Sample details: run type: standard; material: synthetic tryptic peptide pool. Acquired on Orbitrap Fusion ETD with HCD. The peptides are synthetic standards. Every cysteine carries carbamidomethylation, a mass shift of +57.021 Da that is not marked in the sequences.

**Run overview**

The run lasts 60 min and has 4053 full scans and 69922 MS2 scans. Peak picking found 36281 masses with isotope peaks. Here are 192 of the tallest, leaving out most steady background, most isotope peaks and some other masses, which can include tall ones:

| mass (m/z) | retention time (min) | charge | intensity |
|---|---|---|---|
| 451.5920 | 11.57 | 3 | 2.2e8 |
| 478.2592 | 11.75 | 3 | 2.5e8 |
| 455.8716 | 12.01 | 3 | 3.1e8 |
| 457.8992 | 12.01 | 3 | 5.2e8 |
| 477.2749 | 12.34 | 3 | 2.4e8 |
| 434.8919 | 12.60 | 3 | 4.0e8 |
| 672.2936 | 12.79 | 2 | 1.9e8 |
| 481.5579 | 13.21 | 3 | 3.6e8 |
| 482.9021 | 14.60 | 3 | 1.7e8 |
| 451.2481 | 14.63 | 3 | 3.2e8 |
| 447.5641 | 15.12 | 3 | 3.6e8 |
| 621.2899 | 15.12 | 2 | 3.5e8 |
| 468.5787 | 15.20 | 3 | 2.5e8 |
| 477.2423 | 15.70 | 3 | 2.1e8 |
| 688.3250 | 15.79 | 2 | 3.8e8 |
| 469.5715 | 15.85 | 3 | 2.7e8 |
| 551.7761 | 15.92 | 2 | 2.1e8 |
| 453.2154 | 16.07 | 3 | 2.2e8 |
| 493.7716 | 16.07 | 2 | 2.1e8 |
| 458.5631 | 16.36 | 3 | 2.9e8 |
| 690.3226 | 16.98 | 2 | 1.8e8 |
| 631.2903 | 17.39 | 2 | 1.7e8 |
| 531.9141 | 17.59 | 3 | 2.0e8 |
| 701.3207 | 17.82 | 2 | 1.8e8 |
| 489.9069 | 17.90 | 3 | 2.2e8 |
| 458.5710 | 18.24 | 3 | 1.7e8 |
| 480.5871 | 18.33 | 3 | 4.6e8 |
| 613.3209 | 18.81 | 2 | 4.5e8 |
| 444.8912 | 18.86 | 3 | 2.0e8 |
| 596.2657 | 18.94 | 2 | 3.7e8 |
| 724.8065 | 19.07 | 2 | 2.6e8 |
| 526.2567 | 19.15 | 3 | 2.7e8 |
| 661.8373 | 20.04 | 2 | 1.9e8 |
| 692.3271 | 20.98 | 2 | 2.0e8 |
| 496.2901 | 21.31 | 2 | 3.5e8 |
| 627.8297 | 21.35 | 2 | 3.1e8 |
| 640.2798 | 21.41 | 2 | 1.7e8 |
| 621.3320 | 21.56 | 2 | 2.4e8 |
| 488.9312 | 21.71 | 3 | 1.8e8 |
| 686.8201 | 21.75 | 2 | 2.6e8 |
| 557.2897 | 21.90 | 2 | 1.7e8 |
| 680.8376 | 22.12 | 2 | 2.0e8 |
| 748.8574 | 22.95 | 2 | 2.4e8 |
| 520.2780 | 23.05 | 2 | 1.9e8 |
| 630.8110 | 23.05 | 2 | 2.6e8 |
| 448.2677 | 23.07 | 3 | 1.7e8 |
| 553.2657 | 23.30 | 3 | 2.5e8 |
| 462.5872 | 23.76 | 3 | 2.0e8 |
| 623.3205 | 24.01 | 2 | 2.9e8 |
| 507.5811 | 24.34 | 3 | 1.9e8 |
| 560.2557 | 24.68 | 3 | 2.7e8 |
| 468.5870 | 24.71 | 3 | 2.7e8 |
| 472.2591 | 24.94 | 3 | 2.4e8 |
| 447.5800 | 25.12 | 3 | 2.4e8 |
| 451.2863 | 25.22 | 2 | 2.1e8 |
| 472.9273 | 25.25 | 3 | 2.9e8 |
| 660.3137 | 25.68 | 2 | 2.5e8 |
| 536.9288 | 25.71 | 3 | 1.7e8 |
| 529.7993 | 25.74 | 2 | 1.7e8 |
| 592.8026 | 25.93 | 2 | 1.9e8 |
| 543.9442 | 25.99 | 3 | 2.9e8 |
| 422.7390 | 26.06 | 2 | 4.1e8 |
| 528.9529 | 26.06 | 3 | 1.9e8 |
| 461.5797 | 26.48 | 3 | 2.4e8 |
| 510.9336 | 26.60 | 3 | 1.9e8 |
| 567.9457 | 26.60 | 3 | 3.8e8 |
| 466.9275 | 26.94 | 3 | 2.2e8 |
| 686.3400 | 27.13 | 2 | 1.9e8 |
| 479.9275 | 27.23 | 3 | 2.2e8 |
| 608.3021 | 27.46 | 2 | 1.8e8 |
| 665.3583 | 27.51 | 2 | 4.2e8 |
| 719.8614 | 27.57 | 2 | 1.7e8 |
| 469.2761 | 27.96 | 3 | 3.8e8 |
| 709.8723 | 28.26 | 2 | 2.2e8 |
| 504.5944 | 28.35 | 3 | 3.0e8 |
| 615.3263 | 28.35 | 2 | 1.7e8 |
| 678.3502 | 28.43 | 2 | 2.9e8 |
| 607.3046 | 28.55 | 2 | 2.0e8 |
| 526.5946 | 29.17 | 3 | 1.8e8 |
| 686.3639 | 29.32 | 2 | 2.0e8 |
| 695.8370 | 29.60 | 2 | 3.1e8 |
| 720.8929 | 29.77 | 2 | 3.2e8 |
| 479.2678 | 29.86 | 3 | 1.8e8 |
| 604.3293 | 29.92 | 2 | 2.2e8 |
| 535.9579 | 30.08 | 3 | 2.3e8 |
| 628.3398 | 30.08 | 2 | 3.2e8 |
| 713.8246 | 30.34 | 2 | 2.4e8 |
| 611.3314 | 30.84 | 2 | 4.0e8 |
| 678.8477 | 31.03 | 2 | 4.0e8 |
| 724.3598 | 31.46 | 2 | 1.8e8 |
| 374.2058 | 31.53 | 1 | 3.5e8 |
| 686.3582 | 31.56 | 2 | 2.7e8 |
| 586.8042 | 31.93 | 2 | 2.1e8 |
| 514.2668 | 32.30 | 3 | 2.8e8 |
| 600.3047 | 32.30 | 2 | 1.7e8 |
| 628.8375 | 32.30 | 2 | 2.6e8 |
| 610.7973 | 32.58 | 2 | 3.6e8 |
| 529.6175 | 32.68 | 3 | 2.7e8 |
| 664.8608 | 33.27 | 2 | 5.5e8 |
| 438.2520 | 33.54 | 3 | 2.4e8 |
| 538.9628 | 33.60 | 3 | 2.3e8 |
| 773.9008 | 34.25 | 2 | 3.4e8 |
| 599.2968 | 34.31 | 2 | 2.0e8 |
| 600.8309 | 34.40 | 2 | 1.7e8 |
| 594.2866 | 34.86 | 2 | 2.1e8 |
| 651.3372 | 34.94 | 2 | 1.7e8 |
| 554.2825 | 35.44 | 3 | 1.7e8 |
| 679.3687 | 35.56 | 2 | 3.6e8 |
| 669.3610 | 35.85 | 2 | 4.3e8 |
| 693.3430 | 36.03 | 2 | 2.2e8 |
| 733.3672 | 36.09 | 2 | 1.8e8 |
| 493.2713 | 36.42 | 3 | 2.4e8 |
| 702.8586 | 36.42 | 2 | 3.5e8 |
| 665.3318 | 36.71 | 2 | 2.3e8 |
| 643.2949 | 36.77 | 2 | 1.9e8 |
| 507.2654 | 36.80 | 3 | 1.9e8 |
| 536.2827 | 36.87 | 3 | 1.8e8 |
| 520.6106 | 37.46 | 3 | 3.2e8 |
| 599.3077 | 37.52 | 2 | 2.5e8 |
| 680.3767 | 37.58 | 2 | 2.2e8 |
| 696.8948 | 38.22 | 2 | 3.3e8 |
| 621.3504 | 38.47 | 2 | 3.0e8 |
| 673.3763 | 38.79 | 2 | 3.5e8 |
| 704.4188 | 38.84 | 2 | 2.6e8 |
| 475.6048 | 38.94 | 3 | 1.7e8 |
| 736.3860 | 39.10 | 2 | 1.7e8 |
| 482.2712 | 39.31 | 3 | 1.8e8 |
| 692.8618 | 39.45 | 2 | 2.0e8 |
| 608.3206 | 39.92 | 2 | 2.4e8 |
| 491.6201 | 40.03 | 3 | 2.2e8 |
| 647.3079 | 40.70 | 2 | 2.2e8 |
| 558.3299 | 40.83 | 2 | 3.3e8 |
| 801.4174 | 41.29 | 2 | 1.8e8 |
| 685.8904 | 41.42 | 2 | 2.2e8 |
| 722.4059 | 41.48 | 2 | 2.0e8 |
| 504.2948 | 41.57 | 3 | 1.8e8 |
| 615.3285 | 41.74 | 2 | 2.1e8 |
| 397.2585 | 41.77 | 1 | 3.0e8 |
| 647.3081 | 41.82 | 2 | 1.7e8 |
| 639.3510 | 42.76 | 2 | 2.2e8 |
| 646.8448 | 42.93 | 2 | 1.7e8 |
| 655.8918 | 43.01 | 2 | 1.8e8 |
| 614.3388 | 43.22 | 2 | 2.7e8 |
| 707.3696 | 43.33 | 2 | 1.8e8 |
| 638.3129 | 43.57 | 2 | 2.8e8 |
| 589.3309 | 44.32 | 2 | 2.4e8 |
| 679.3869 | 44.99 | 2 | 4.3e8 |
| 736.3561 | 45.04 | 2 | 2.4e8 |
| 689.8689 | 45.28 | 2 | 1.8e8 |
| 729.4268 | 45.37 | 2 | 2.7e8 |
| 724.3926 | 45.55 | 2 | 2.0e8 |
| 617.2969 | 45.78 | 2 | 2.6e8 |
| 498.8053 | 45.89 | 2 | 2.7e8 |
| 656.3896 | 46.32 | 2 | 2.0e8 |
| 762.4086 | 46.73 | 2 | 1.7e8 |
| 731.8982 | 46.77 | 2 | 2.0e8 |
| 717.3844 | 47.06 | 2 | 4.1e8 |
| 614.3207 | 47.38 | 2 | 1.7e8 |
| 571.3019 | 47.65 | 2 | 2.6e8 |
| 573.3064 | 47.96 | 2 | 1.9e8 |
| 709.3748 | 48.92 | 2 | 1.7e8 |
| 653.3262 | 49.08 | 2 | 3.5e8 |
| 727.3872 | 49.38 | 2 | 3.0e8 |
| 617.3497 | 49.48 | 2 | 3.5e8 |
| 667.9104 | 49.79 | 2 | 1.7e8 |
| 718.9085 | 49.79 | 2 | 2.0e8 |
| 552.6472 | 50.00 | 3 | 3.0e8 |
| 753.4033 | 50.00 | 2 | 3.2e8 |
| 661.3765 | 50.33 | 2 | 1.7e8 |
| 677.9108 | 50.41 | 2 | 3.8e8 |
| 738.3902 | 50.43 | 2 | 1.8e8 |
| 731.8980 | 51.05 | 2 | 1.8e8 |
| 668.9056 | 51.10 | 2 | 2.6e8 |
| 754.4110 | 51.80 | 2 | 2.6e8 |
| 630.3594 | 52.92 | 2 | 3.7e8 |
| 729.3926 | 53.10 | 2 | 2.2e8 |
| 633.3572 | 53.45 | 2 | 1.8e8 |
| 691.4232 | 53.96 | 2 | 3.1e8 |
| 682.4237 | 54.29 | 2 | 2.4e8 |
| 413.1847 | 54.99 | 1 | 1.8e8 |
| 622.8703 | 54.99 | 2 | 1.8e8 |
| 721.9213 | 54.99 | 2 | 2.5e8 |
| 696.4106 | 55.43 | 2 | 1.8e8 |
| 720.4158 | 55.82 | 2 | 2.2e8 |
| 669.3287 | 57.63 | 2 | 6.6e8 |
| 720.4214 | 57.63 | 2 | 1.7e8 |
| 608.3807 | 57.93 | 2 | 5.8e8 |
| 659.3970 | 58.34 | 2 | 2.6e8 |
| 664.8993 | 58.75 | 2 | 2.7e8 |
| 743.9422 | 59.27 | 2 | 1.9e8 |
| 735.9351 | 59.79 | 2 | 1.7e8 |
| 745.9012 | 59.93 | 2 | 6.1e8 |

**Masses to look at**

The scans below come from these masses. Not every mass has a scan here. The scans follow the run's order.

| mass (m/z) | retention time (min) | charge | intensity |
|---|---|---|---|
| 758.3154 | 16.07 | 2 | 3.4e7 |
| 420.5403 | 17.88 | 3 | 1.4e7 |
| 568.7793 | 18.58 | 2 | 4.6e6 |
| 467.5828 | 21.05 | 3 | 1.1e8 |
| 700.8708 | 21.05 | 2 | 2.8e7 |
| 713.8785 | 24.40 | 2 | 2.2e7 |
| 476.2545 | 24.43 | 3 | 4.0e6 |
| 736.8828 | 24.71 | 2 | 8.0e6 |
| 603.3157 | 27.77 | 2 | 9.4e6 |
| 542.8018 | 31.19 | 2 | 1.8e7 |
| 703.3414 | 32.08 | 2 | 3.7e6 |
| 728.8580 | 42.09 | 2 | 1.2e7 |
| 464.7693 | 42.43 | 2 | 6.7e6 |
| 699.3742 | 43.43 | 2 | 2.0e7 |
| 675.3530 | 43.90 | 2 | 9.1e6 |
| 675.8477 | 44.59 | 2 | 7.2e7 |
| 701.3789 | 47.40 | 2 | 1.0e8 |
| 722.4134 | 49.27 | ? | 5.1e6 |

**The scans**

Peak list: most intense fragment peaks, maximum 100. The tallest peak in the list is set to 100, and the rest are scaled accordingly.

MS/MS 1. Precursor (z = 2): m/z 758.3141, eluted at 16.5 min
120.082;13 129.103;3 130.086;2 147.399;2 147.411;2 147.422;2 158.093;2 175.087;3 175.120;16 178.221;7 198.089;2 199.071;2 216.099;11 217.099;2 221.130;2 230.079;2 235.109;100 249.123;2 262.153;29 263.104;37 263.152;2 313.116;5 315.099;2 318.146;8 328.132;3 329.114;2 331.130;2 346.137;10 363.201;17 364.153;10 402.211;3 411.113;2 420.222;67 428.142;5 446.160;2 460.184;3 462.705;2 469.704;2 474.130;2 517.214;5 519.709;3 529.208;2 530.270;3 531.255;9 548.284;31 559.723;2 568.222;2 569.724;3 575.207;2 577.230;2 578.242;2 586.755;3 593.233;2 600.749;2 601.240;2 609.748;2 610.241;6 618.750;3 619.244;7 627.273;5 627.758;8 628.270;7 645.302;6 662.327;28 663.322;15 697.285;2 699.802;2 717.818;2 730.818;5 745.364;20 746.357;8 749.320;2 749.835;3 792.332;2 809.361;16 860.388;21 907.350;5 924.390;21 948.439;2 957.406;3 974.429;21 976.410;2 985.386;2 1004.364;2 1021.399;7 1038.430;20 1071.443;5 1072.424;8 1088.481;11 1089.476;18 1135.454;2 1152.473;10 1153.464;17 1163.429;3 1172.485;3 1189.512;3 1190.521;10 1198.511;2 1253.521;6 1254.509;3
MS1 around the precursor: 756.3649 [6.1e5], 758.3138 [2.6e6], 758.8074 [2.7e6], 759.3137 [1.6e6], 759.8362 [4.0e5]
Leading candidate: DFTNNDM(+15.99)NQGTSR
Reliability: 99%
Fragment annotation: {"120.082": "F immonium", "158.093": "y1-NH3", "175.120": "y1", "198.089": "internal TN-H2O", "216.099": "internal TN", "217.099": "internal TN iso1", "221.130": "internal FT-CO", "230.079": "internal ND", "235.109": "a2", "249.123": "internal FT", "262.153": "y2", "263.104": "b2", "263.152": "y2 iso1", "346.137": "b3-H2O", "363.201": "y3", "364.153": "b3", "402.211": "y4-H2O", "420.222": "y4", "460.184": "b4-H2O", "462.705": "y8 2+", "530.270": "y5-H2O", "531.255": "y5-NH3", "548.284": "y5", "568.222": "y10-NH3 2+", "575.207": "b5-NH3", "618.750": "y11-NH3 2+", "627.273": "y11 2+", "645.302": "y6-NH3", "662.327": "y6", "663.322": "y6 iso1", "745.364": "y7-CH4SO", "746.357": "y7-CH4SO iso1", "749.320": "p-H2O 2+", "749.835": "p-H2O 2+ iso1", "792.332": "y7-NH3", "809.361": "y7", "860.388": "y8-CH4SO", "907.350": "y8-NH3", "924.390": "y8", "974.429": "y9-CH4SO", "1021.399": "y9-NH3", "1038.430": "y9", "1088.481": "y10-CH4SO", "1152.473": "y10", "1189.512": "y11-CH4SO", "1253.521": "y11", "1254.509": "y11 iso1"}

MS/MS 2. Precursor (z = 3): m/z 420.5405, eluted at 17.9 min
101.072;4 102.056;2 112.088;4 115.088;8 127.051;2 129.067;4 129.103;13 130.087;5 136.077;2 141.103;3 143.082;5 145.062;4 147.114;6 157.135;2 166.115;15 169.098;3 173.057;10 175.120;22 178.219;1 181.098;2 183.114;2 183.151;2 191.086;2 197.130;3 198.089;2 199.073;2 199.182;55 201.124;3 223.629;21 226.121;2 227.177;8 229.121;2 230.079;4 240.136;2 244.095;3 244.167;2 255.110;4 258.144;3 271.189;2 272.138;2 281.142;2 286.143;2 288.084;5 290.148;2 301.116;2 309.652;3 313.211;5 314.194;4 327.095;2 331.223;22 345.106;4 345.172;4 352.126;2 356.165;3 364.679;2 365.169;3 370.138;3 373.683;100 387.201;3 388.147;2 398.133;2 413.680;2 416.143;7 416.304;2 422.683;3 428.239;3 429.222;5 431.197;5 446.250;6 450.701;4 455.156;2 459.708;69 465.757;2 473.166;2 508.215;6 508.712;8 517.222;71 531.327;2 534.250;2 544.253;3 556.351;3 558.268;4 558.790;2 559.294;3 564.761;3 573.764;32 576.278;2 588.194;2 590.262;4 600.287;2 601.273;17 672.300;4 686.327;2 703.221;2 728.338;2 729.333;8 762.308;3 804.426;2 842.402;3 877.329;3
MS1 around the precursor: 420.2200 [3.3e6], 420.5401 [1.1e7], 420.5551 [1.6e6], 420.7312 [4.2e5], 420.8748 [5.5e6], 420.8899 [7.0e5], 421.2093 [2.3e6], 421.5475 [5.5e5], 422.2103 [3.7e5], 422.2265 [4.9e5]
Leading candidate: LIDGDGAGDDRR
Reliability: 99%
Fragment annotation: {"101.072": "internal GA-CO", "112.088": "R-NH3 immonium", "129.067": "internal GA", "145.062": "internal DG-CO", "166.115": "y2 2+", "173.057": "internal DG", "175.120": "y1", "199.182": "a2", "201.124": "internal ID-CO", "223.629": "y3 2+", "227.177": "b2", "229.121": "internal ID", "230.079": "internal GDG", "244.095": "internal DGA", "272.138": "y4-H2O 2+", "281.142": "y4 2+", "286.143": "internal IDG", "288.084": "internal DGD", "301.116": "internal GDGA", "309.652": "y5 2+", "313.211": "y2-H2O", "314.194": "y2-NH3", "331.223": "y2", "345.106": "internal DGDG", "345.172": "y6 2+", "364.679": "y7-H2O 2+", "365.169": "y7-NH3 2+", "373.683": "y7 2+", "422.683": "y8-NH3 2+", "428.239": "y3-H2O", "429.222": "y3-NH3", "431.197": "y8 2+", "446.250": "y3", "450.701": "y9-H2O 2+", "459.708": "y9 2+", "508.215": "y10-H2O 2+", "508.712": "y10-NH3 2+", "517.222": "y10 2+", "534.250": "b11-H2O 2+", "544.253": "y4-NH3", "564.761": "y11-H2O 2+", "573.764": "y11 2+", "600.287": "y5-H2O", "601.273": "y5-NH3", "729.333": "y7-NH3"}

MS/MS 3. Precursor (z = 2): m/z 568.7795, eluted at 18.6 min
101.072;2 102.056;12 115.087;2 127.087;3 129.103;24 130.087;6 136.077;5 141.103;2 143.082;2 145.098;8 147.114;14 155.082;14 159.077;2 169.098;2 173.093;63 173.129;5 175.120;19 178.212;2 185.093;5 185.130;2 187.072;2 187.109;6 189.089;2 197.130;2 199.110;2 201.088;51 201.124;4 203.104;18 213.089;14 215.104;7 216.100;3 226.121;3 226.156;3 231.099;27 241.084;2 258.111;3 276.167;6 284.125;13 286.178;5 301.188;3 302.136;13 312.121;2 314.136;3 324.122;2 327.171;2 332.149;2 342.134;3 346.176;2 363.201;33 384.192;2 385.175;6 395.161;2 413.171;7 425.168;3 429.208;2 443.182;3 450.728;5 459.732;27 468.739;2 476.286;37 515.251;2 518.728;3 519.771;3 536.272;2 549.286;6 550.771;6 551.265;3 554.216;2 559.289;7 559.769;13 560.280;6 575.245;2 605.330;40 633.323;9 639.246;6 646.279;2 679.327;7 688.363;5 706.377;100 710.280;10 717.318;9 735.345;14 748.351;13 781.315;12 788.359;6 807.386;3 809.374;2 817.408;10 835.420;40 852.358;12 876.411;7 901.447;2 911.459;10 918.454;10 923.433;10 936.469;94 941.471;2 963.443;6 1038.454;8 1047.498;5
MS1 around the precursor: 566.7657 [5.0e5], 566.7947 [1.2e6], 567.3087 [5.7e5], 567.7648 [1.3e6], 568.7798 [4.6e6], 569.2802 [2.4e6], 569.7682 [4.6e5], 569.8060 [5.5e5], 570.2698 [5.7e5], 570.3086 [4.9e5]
Leading candidate: AETETEISTR
Reliability: 99%
Fragment annotation: {"102.056": "E immonium", "173.093": "a2", "173.129": "internal IS-CO", "175.120": "y1", "189.089": "internal ST", "201.088": "b2", "201.124": "internal IS", "203.104": "internal ET-CO", "213.089": "internal ET-H2O", "231.099": "internal ET", "276.167": "y2", "284.125": "b3-H2O", "302.136": "b3", "314.136": "internal TET-H2O", "332.149": "internal TET", "346.176": "y3-NH3", "363.201": "y3", "413.171": "b4-H2O", "459.732": "y8-H2O 2+", "468.739": "y8 2+", "476.286": "y4", "559.769": "p-H2O 2+", "560.280": "p-H2O 2+ iso1", "605.330": "y5", "688.363": "y6-H2O", "706.377": "y6", "817.408": "y7-H2O", "835.420": "y7", "918.454": "y8-H2O", "936.469": "y8", "1047.498": "y9-H2O"}

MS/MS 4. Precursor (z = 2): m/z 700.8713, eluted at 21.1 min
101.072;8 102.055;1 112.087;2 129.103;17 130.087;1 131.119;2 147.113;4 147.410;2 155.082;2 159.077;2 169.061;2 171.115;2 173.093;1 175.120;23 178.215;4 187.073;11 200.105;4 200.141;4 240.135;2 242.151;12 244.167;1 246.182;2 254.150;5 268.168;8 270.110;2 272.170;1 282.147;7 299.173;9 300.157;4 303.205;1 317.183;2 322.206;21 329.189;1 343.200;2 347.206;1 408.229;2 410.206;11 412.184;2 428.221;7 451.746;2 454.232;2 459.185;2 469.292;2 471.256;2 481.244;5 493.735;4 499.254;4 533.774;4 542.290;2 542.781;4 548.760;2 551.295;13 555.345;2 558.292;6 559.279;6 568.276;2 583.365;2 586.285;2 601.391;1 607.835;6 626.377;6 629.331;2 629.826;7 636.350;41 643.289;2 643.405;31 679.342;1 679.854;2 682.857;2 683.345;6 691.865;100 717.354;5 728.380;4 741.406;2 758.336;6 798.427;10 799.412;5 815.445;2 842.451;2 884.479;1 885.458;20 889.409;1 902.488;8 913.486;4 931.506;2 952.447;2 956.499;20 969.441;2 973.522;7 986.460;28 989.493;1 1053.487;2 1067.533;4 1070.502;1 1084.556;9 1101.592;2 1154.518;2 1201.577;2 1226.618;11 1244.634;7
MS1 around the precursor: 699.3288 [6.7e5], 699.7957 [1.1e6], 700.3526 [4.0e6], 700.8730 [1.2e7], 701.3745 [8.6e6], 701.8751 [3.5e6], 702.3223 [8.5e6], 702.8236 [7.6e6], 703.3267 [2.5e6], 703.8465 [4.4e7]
Leading candidate: EGLQASGDAQLRR
Reliability: 99%
Fragment annotation: {"101.072": "Q immonium", "102.055": "a1", "112.087": "R-NH3 immonium", "159.077": "a2", "169.061": "b2-H2O", "171.115": "internal GL", "175.120": "y1", "187.073": "b2", "200.105": "internal QA", "242.151": "internal LQ", "282.147": "b3-H2O", "299.173": "internal GLQ", "300.157": "b3", "408.229": "y7 2+", "410.206": "b4-H2O", "428.221": "b4", "451.746": "y8 2+", "469.292": "internal AQLR", "471.256": "a5", "481.244": "b5-H2O", "499.254": "b5", "542.290": "y10-H2O 2+", "542.781": "y10-NH3 2+", "551.295": "y10 2+", "555.345": "y4-NH3", "558.292": "a6", "568.276": "b6-H2O", "586.285": "b6", "607.835": "y11 2+", "626.377": "y5-NH3", "636.350": "y12 2+", "643.405": "y5", "691.865": "p-H2O 2+", "741.406": "y6-NH3", "758.336": "b8", "798.427": "y7-NH3", "815.445": "y7", "884.479": "y8-H2O", "885.458": "y8-NH3", "902.488": "y8", "956.499": "y9-NH3", "973.522": "y9", "1053.487": "b11-NH3", "1084.556": "y10-NH3", "1101.592": "y10", "1226.618": "b12"}

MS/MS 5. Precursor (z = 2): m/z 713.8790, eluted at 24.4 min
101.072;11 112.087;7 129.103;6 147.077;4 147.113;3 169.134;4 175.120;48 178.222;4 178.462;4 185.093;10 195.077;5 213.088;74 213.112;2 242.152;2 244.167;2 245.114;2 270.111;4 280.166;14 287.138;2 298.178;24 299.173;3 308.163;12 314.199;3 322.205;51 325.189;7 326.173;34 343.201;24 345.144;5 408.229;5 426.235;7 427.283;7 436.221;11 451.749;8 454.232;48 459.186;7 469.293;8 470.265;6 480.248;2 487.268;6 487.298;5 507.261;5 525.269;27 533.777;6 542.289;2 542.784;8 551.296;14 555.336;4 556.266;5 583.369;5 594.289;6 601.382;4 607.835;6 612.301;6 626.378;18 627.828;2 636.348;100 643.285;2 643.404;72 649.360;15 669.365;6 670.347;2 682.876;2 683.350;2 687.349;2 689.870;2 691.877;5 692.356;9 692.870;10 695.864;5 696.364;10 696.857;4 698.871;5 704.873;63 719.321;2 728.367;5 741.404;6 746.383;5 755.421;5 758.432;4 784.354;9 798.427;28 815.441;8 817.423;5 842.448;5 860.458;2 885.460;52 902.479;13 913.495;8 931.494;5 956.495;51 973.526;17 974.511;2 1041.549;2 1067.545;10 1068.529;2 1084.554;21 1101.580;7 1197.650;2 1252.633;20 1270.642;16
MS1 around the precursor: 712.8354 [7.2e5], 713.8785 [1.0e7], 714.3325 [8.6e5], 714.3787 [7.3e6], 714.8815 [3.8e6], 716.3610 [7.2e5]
Against scan 4, the neutral mass is about 26.02 Da heavier. Shared peaks include that scan's y7 2+, y8, y8 2+, y9, y10, y10 2+, y11 2+ and y12 2+. Moved by the same mass: scan 4's b2 to 213.088, b3 to 326.173, b4 to 454.232, b5 to 525.269, b6 to 612.301.
Leading candidate: (+26.02)-EGLQASGDAQLRR
Reliability: 85%
Fragment annotation: {"101.072": "Q immonium", "112.087": "R-NH3 immonium", "175.120": "y1", "185.093": "a2", "195.077": "b2-H2O", "213.088": "b2", "242.152": "internal LQ", "287.138": "internal QAS", "298.178": "a3", "299.173": "internal GLQ", "308.163": "b3-H2O", "314.199": "y2-NH3", "326.173": "b3", "408.229": "y7 2+", "426.235": "a4", "427.283": "y3-NH3", "436.221": "b4-H2O", "451.749": "y8 2+", "454.232": "b4", "469.293": "internal AQLR", "487.268": "y9 2+", "507.261": "b5-H2O", "525.269": "b5", "542.289": "y10-H2O 2+", "542.784": "y10-NH3 2+", "551.296": "y10 2+", "555.336": "y4-NH3", "594.289": "b6-H2O", "607.835": "y11 2+", "612.301": "b6", "626.378": "y5-NH3", "627.828": "y12-NH3 2+", "636.348": "y12 2+", "643.404": "y5", "704.873": "p-H2O 2+", "741.404": "y6-NH3", "758.432": "y6", "784.354": "b8", "798.427": "y7-NH3", "885.460": "y8-NH3", "902.479": "y8", "956.495": "y9-NH3", "973.526": "y9", "1084.554": "y10-NH3", "1101.580": "y10", "1197.650": "y11-NH3", "1252.633": "b12"}

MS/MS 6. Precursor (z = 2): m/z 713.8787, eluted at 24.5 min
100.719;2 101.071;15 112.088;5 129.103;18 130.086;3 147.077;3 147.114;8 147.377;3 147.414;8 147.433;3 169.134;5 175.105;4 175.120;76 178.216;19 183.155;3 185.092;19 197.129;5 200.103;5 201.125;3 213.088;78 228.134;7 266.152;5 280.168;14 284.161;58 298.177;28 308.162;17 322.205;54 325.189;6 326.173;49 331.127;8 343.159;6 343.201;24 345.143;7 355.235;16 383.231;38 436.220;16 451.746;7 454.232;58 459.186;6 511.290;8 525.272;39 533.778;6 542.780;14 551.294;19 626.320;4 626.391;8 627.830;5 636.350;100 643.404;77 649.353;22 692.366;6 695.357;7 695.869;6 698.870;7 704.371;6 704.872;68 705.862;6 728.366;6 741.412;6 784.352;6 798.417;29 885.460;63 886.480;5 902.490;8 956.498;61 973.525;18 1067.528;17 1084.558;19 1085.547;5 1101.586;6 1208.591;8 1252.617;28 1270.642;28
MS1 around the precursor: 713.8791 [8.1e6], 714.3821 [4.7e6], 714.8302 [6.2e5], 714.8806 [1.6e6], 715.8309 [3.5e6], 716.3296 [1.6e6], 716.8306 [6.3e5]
Same precursor as scan 5 and at about the same time. Recurring here: that scan's y1, y5, y8, y8 2+, y9, y10, y10 2+ and y12 2+.
Leading candidate: (+26.02)-EGLQASGDAQLRR
Reliability: 90%
Fragment annotation: {"101.071": "Q immonium", "112.088": "R-NH3 immonium", "175.120": "y1", "185.092": "a2", "200.103": "internal QA", "213.088": "b2", "298.177": "a3", "308.162": "b3-H2O", "326.173": "b3", "331.127": "internal ASGD", "436.220": "b4-H2O", "451.746": "y8 2+", "454.232": "b4", "525.272": "b5", "542.780": "y10-NH3 2+", "551.294": "y10 2+", "627.830": "y12-NH3 2+", "636.350": "y12 2+", "643.404": "y5", "704.872": "p-H2O 2+", "741.412": "y6-NH3", "784.352": "b8", "885.460": "y8-NH3", "902.490": "y8", "956.498": "y9-NH3", "973.525": "y9", "1084.558": "y10-NH3", "1085.547": "y10-NH3 iso1", "1101.586": "y10"}

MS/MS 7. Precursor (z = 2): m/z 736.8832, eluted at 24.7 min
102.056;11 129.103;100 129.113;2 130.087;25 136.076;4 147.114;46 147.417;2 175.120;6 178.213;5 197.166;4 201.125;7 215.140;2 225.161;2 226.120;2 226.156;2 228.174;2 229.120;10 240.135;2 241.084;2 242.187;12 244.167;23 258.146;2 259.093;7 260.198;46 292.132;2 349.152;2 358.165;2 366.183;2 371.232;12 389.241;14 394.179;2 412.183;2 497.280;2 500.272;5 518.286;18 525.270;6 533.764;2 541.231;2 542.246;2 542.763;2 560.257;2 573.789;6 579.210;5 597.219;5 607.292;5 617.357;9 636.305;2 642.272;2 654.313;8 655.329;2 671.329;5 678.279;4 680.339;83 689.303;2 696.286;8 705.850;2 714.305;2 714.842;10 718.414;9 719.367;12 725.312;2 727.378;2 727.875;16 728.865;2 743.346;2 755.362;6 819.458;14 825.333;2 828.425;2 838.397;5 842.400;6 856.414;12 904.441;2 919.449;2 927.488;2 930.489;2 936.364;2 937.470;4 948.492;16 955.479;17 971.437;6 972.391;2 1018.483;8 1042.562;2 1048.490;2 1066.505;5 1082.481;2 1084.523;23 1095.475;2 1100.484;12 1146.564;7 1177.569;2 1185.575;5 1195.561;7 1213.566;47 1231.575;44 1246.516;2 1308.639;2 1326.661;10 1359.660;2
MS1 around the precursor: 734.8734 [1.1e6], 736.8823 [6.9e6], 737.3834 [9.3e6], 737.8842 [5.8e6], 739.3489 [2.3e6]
Leading candidate: LKD(-18.01)GEETTVEEIK
Reliability: 60%
Lower-ranked matches: LKDGE(-18.01)ETTVEEIK (30%)
Fragment annotation (first sequence): {"102.056": "E immonium", "129.103": "y1-H2O", "130.087": "y1-NH3", "147.114": "y1", "201.125": "internal TV", "225.161": "b2-NH3", "226.120": "internal KD(-18.01)", "229.120": "internal VE", "241.084": "internal EE-H2O", "242.187": "b2", "259.093": "internal EE", "260.198": "y2", "358.165": "internal VEE", "371.232": "y3-H2O", "389.241": "y3", "412.183": "internal KD(-18.01)GE", "497.280": "a5", "500.272": "y4-H2O", "518.286": "y4", "525.270": "b5", "533.764": "b10-H2O 2+", "542.763": "b10 2+", "607.292": "b11 2+", "617.357": "y5", "636.305": "b6-H2O", "654.313": "b6", "671.329": "y12-H2O 2+", "680.339": "y12 2+", "727.875": "p-H2O 2+", "755.362": "b7", "819.458": "y7", "828.425": "a8", "838.397": "b8-H2O", "856.414": "b8", "927.488": "a9", "930.489": "y8-H2O", "937.470": "b9-H2O", "948.492": "y8", "955.479": "b9", "1066.505": "b10-H2O", "1084.523": "b10", "1185.575": "a11", "1195.561": "b11-H2O", "1213.566": "b11", "1231.575": "y11", "1308.639": "b12-H2O", "1326.661": "b12", "1359.660": "y12"}

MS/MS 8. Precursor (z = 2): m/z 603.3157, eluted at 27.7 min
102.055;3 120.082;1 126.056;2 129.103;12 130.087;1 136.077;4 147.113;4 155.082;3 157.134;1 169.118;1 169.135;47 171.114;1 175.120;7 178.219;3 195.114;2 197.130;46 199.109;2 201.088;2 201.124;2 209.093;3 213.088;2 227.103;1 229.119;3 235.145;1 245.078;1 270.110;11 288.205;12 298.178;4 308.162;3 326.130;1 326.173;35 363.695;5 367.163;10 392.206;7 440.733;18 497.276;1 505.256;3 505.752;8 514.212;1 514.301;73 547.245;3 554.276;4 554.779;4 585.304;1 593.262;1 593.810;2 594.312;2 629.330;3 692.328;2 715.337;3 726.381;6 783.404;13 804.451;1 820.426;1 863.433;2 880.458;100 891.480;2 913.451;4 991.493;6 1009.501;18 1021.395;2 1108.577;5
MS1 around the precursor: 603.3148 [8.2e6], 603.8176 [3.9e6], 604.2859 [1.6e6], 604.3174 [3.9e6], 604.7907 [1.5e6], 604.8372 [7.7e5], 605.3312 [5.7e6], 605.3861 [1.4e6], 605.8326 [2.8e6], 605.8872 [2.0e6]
Leading candidate: PVEPGPDPELR
Reliability: 99%
Fragment annotation: {"102.055": "E immonium", "155.082": "internal PG", "169.135": "a2", "175.120": "y1", "197.130": "b2", "199.109": "internal EP-CO", "201.124": "internal VE-CO", "209.093": "internal EP-H2O", "213.088": "internal PD", "227.103": "internal EP", "229.119": "internal VE", "270.110": "internal GPD", "288.205": "y2", "298.178": "a3", "308.162": "b3-H2O", "326.173": "b3", "363.695": "y6 2+", "367.163": "internal PGPD", "392.206": "y7 2+", "440.733": "y8 2+", "497.276": "y4-NH3", "505.256": "y9 2+", "514.301": "y4", "593.262": "internal PGPDPE", "594.312": "p-H2O 2+", "629.330": "y5", "692.328": "b7", "726.381": "y6", "783.404": "y7", "863.433": "y8-NH3", "880.458": "y8", "991.493": "y9-H2O", "1009.501": "y9", "1108.577": "y10"}

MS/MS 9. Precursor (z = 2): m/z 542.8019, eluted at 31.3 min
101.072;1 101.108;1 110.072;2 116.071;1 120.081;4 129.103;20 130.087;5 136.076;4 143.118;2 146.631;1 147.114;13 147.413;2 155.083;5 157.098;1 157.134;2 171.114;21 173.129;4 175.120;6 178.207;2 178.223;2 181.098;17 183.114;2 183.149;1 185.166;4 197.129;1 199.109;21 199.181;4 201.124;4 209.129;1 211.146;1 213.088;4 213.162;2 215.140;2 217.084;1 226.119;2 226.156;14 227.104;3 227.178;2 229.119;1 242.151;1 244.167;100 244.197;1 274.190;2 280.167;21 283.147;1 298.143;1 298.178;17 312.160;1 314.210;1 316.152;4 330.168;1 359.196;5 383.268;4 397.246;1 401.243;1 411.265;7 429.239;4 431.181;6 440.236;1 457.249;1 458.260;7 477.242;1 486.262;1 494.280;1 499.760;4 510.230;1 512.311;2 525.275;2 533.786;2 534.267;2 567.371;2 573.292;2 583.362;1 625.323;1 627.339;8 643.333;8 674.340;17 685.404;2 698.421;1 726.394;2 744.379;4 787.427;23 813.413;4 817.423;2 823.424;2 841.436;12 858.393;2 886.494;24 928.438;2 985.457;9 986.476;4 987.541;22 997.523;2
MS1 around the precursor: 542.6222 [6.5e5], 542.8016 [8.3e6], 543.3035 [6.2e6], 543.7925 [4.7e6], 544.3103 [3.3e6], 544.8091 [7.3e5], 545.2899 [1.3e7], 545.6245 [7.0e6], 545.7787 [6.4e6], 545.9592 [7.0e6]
Leading candidate: PTVLTDVDPK
Reliability: 99%
Fragment annotation: {"101.108": "K immonium", "129.103": "y1-H2O", "130.087": "y1-NH3", "147.114": "y1", "171.114": "a2", "173.129": "internal TV-CO", "181.098": "b2-H2O", "183.114": "internal TV-H2O", "185.166": "internal VL-CO", "197.129": "internal LT-H2O", "199.109": "b2", "201.124": "internal TV", "213.088": "internal DP", "213.162": "internal VL", "215.140": "internal LT", "217.084": "internal TD", "226.156": "y2-H2O", "244.167": "y2", "280.167": "b3-H2O", "298.143": "internal TDV-H2O", "298.178": "b3", "312.160": "internal VDP", "314.210": "internal TVL", "316.152": "internal TDV", "330.168": "internal LTD", "359.196": "y3", "383.268": "a4", "411.265": "b4", "429.239": "internal VLTD", "431.181": "internal TDVD", "458.260": "y4", "512.311": "b5", "573.292": "y5", "627.339": "b6", "674.340": "y6", "787.427": "y7", "823.424": "b8-H2O", "841.436": "b8", "886.494": "y8", "987.541": "y9"}

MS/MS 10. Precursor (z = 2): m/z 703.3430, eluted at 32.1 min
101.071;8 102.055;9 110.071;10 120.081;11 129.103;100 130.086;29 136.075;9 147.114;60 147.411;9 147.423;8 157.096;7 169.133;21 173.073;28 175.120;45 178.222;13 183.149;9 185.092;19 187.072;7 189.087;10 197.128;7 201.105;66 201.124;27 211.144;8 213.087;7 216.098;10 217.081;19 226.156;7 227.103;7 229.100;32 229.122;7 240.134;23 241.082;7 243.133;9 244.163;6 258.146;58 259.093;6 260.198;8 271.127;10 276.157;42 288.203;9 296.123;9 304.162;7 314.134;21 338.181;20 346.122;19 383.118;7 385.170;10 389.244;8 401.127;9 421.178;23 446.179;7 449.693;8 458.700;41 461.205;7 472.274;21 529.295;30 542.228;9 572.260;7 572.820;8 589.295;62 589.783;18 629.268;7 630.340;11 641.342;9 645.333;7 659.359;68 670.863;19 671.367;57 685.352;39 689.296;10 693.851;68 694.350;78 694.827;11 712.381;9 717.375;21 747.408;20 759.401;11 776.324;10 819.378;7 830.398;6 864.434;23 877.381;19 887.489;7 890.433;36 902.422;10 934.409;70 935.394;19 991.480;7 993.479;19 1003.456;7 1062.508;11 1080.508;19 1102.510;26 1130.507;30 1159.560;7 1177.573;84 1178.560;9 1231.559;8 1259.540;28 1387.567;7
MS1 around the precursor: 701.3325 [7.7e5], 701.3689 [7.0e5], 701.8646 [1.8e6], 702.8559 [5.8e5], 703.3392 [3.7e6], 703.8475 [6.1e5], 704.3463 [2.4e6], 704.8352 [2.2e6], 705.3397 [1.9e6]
Leading candidate: no reliable match

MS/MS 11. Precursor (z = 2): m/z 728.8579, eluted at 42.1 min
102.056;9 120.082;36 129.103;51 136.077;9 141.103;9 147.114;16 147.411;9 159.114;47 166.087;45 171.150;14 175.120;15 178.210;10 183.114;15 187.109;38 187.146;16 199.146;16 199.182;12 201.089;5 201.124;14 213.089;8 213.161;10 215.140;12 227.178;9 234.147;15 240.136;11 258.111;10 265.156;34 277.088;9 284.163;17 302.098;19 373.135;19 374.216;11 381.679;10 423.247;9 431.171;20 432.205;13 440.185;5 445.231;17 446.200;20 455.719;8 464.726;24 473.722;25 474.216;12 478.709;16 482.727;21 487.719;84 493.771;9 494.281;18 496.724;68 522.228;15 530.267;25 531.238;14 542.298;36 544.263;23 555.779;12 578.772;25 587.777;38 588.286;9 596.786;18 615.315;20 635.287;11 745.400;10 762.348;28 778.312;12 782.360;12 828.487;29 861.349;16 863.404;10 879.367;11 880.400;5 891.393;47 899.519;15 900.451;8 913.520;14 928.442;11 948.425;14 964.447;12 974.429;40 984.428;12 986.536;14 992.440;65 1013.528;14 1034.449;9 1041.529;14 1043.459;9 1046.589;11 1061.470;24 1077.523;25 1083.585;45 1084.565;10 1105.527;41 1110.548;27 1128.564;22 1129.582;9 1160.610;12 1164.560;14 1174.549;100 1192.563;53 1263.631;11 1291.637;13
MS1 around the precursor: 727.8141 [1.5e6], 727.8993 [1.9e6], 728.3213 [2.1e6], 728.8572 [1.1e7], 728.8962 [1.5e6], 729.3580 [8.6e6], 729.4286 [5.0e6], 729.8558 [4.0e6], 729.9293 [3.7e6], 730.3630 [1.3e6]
Leading candidate: ISREEM(+15.99)ETLSVF
Reliability: 99%
Fragment annotation: {"102.056": "E immonium", "120.082": "F immonium", "159.114": "internal SV-CO", "166.087": "y1", "183.114": "b2-H2O", "187.109": "internal SV", "187.146": "internal TL-CO", "201.124": "b2", "215.140": "internal TL", "265.156": "y2", "277.088": "internal EM(+15.99)", "381.679": "b6 2+", "446.200": "b7 2+", "487.719": "b8-H2O 2+", "496.724": "b8 2+", "544.263": "b9-H2O 2+", "587.777": "b10-H2O 2+", "588.286": "b10-H2O 2+ iso1", "596.786": "b10 2+", "615.315": "b5", "762.348": "b6", "863.404": "a7", "891.393": "b7", "928.442": "b8-CH4SO", "964.447": "a8", "974.429": "b8-H2O", "992.440": "b8", "1041.529": "b9-CH4SO", "1077.523": "a9", "1105.527": "b9", "1128.564": "b10-CH4SO", "1129.582": "b10-CH4SO iso1", "1164.560": "a10", "1174.549": "b10-H2O", "1192.563": "b10", "1263.631": "a11", "1291.637": "b11"}

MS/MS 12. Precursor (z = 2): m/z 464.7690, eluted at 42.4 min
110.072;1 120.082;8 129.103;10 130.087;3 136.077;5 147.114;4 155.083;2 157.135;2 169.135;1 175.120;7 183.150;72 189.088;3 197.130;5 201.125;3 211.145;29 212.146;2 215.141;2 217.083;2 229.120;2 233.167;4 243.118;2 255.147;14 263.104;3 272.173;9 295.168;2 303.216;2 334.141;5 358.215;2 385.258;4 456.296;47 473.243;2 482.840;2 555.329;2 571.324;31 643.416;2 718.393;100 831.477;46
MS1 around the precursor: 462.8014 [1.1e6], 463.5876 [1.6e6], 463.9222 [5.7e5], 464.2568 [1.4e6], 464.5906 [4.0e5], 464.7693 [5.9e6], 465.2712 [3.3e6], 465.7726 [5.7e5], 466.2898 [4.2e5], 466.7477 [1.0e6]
Leading candidate: PLFDALPR
Reliability: 99%
Fragment annotation: {"120.082": "F immonium", "175.120": "y1", "183.150": "a2", "211.145": "b2", "212.146": "b2 iso1", "255.147": "y2-NH3", "263.104": "internal FD", "272.173": "y2", "334.141": "internal FDA", "358.215": "b3", "385.258": "y3", "456.296": "y4", "473.243": "b4", "571.324": "y5", "718.393": "y6", "831.477": "y7"}

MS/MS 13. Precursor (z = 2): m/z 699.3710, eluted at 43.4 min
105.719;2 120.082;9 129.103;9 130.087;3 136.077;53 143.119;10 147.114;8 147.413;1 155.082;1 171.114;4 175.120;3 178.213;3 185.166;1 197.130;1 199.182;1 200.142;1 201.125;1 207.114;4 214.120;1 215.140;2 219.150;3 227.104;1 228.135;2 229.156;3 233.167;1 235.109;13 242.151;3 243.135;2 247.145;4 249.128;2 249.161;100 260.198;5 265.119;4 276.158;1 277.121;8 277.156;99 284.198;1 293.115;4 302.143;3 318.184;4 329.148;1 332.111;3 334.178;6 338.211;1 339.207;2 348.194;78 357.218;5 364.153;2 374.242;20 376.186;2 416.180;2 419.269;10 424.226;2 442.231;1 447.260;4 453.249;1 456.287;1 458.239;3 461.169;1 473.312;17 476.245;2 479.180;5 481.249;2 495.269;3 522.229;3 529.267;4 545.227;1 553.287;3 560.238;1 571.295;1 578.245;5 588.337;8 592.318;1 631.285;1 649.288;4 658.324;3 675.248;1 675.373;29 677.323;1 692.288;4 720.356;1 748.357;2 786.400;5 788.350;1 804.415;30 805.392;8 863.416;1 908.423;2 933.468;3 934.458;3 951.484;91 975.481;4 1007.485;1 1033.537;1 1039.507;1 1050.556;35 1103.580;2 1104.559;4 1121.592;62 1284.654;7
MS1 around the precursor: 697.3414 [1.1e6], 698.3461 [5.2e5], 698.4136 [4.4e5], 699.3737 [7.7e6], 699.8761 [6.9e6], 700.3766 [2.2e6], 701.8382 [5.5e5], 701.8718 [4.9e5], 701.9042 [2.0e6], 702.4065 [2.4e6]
Leading candidate: IYAVFESDVNLK
Reliability: 99%
Fragment annotation: {"120.082": "F immonium", "129.103": "y1-H2O", "130.087": "y1-NH3", "136.077": "Y immonium", "143.119": "internal AV-CO", "147.114": "y1", "171.114": "internal AV", "200.142": "internal NL-CO", "207.114": "internal YA-CO", "214.120": "internal VN", "219.150": "internal VF-CO", "228.135": "internal NL", "235.109": "internal YA", "247.145": "internal VF", "249.128": "internal FE-CO", "249.161": "a2", "260.198": "y2", "277.121": "internal FE", "277.156": "b2", "318.184": "internal AVF", "329.148": "internal DVN", "332.111": "internal ESD", "334.178": "internal YAV", "348.194": "b3", "357.218": "y3-NH3", "364.153": "internal FES", "374.242": "y3", "376.186": "internal VFE", "416.180": "internal SDVN", "419.269": "a4", "442.231": "internal DVNL", "447.260": "b4", "456.287": "y4-NH3", "473.312": "y4", "476.245": "y8 2+", "479.180": "internal FESD", "481.249": "internal YAVF", "588.337": "y5", "675.373": "y6", "786.400": "y7-H2O", "804.415": "y7", "933.468": "y8-H2O", "934.458": "y8-NH3", "951.484": "y8", "1050.556": "y9", "1103.580": "y10-H2O", "1104.559": "y10-NH3", "1121.592": "y10", "1284.654": "y11"}

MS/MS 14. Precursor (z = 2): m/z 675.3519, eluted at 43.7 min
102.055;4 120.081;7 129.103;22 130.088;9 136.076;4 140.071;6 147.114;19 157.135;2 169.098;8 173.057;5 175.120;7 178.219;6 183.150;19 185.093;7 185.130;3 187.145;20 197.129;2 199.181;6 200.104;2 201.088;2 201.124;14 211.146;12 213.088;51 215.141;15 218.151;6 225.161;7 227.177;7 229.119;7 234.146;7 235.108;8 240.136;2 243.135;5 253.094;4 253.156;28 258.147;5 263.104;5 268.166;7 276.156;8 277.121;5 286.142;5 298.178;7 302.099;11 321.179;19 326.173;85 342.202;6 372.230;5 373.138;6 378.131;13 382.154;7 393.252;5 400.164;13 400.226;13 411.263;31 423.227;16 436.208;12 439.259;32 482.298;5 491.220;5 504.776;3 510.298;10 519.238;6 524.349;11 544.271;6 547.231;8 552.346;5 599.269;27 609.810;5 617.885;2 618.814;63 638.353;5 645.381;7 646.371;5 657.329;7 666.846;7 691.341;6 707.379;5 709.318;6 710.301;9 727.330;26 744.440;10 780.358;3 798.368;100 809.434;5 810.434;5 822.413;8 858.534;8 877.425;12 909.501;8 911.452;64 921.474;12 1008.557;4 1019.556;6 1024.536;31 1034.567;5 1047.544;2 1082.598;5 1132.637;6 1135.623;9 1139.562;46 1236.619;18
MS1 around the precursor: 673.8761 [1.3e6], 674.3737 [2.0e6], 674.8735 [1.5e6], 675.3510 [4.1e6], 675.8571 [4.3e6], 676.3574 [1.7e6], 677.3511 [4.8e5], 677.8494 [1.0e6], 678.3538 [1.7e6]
Leading candidate: LPDLLAQYDSSK
Reliability: 90%
Fragment annotation: {"129.103": "y1-H2O", "130.088": "y1-NH3", "136.076": "Y immonium", "147.114": "y1", "157.135": "internal LA-CO", "183.150": "a2", "185.093": "internal PD-CO", "185.130": "internal LA", "199.181": "internal LL-CO", "200.104": "internal AQ", "201.124": "internal DL-CO", "211.146": "b2", "213.088": "internal PD", "227.177": "internal LL", "229.119": "internal DL", "234.146": "y2", "298.178": "a3", "321.179": "y3", "326.173": "b3", "342.202": "internal DLL", "411.263": "a4", "436.208": "y4", "439.259": "b4", "510.298": "internal PDLLA", "524.349": "a5", "552.346": "b5", "599.269": "y5", "609.810": "y11-H2O 2+", "618.814": "y11 2+", "638.353": "internal PDLLAQ", "666.846": "p-NH3 2+", "709.318": "y6-H2O", "710.301": "y6-NH3", "727.330": "y6", "780.358": "y7-H2O", "798.368": "y7", "911.452": "y8", "1024.536": "y9", "1139.562": "y10", "1236.619": "y11"}

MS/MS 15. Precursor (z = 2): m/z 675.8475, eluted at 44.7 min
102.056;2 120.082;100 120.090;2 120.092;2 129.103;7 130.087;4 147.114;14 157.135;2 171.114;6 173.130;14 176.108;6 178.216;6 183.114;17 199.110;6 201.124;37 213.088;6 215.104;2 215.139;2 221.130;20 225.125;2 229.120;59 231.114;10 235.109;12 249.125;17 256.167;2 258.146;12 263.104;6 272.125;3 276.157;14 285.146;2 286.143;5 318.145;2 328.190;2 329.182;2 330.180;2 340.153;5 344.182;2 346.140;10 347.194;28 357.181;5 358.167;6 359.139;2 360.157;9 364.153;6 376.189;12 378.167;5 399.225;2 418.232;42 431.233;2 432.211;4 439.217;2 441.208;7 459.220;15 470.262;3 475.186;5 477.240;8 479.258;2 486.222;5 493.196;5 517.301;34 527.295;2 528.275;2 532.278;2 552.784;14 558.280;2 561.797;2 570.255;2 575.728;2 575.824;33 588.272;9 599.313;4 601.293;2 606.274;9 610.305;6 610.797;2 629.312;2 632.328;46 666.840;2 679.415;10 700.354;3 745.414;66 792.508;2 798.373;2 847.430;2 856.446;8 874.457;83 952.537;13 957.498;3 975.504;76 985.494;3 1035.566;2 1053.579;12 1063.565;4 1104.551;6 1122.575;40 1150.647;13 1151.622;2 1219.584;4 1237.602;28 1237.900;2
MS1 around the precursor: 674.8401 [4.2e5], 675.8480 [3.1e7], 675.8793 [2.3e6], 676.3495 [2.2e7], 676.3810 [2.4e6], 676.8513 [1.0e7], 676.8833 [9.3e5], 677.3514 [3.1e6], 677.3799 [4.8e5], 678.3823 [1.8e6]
Leading candidate: LDFTELDVAAEK
Reliability: 99%
Fragment annotation: {"102.056": "E immonium", "120.082": "F immonium", "129.103": "y1-H2O", "130.087": "y1-NH3", "147.114": "y1", "171.114": "internal VA", "201.124": "a2", "215.104": "internal DV", "221.130": "internal FT-CO", "229.120": "b2", "231.114": "internal FT-H2O", "235.109": "internal DF-CO", "249.125": "internal FT", "258.146": "y2-H2O", "263.104": "internal DF", "272.125": "internal AAE", "276.157": "y2", "286.143": "internal DVA", "328.190": "internal LDV", "329.182": "y3-H2O", "340.153": "internal ELD-H2O", "344.182": "internal TEL", "346.140": "internal DFT-H2O", "347.194": "y3", "357.181": "internal DVAA", "358.167": "internal ELD", "360.157": "internal FTE-H2O", "364.153": "internal DFT", "376.189": "b3", "378.167": "internal FTE", "399.225": "internal LDVA", "418.232": "y4", "477.240": "b4", "493.196": "internal DFTE", "517.301": "y5", "552.784": "y10-H2O 2+", "561.797": "y10 2+", "588.272": "b5-H2O", "606.274": "b5", "610.305": "y11-H2O 2+", "610.797": "y11-NH3 2+", "632.328": "y6", "666.840": "p-H2O 2+", "745.414": "y7", "856.446": "y8-H2O", "874.457": "y8", "957.498": "y9-H2O", "975.504": "y9", "1122.575": "y10", "1219.584": "y11-H2O", "1237.602": "y11"}

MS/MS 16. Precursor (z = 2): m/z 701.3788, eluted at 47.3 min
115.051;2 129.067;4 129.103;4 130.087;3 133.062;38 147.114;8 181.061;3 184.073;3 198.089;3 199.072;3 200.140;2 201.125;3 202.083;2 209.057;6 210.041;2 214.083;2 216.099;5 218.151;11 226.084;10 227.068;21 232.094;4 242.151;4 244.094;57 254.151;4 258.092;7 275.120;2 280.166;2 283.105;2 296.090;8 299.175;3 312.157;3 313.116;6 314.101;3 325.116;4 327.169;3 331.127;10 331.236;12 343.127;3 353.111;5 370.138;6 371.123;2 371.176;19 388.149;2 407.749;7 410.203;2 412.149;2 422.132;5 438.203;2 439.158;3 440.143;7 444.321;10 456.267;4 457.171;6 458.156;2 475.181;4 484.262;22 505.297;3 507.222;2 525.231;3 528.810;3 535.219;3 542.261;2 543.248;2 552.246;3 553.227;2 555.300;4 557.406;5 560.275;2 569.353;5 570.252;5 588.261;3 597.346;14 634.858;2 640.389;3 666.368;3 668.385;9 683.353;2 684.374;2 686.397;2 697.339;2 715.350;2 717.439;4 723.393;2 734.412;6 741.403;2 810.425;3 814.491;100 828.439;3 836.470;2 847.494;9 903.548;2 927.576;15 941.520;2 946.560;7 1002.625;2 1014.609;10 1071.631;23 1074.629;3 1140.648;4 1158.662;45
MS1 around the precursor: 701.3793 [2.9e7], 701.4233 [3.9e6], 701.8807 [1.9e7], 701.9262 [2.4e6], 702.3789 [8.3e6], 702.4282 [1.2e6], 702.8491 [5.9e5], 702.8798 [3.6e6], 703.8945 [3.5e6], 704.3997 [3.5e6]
Leading candidate: DQSGSLPCLLLAK
Reliability: 99%
Fragment annotation: {"129.103": "y1-H2O", "130.087": "y1-NH3", "147.114": "y1", "200.140": "y2-H2O", "201.125": "y2-NH3", "214.083": "internal SGS-H2O", "216.099": "a2", "218.151": "y2", "226.084": "b2-H2O", "227.068": "b2-NH3", "232.094": "internal SGS", "244.094": "b2", "258.092": "internal PC", "313.116": "b3-H2O", "314.101": "b3-NH3", "331.127": "b3", "331.236": "y3", "370.138": "b4-H2O", "371.123": "b4-NH3", "371.176": "internal LPC", "388.149": "b4", "407.749": "y7 2+", "444.321": "y4", "457.171": "b5-H2O", "458.156": "b5-NH3", "475.181": "b5", "484.262": "internal LPCL", "557.406": "y5", "560.275": "a6", "570.252": "b6-H2O", "588.261": "b6", "597.346": "internal PCLLL", "634.858": "y12-H2O 2+", "668.385": "internal PCLLLA", "717.439": "y6", "814.491": "y7", "927.576": "y8", "1014.609": "y9", "1071.631": "y10", "1140.648": "y11-H2O", "1158.662": "y11"}

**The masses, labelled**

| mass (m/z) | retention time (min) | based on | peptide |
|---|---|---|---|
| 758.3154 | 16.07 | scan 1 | DFTNNDM(+15.99)NQGTSR |
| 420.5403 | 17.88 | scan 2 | LIDGDGAGDDRR |
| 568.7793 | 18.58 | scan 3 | AETETEISTR |
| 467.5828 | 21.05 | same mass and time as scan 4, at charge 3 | EGLQASGDAQLRR |
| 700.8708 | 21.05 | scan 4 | EGLQASGDAQLRR |
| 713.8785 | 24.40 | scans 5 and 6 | (+26.02)-EGLQASGDAQLRR |
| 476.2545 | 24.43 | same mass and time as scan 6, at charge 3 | (+26.02)-EGLQASGDAQLRR |
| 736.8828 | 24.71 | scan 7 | LKD(-18.01)GEETTVEEIK (site uncertain) |
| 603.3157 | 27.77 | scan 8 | PVEPGPDPELR |
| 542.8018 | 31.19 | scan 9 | PTVLTDVDPK |
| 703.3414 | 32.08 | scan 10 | not assigned |
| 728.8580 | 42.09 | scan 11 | ISREEM(+15.99)ETLSVF |
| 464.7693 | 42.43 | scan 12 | PLFDALPR |
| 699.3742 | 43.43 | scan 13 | IYAVFESDVNLK |
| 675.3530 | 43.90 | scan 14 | LPDLLAQYDSSK |
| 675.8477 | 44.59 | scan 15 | LDFTELDVAAEK |
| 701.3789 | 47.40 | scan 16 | DQSGSLPCLLLAK |
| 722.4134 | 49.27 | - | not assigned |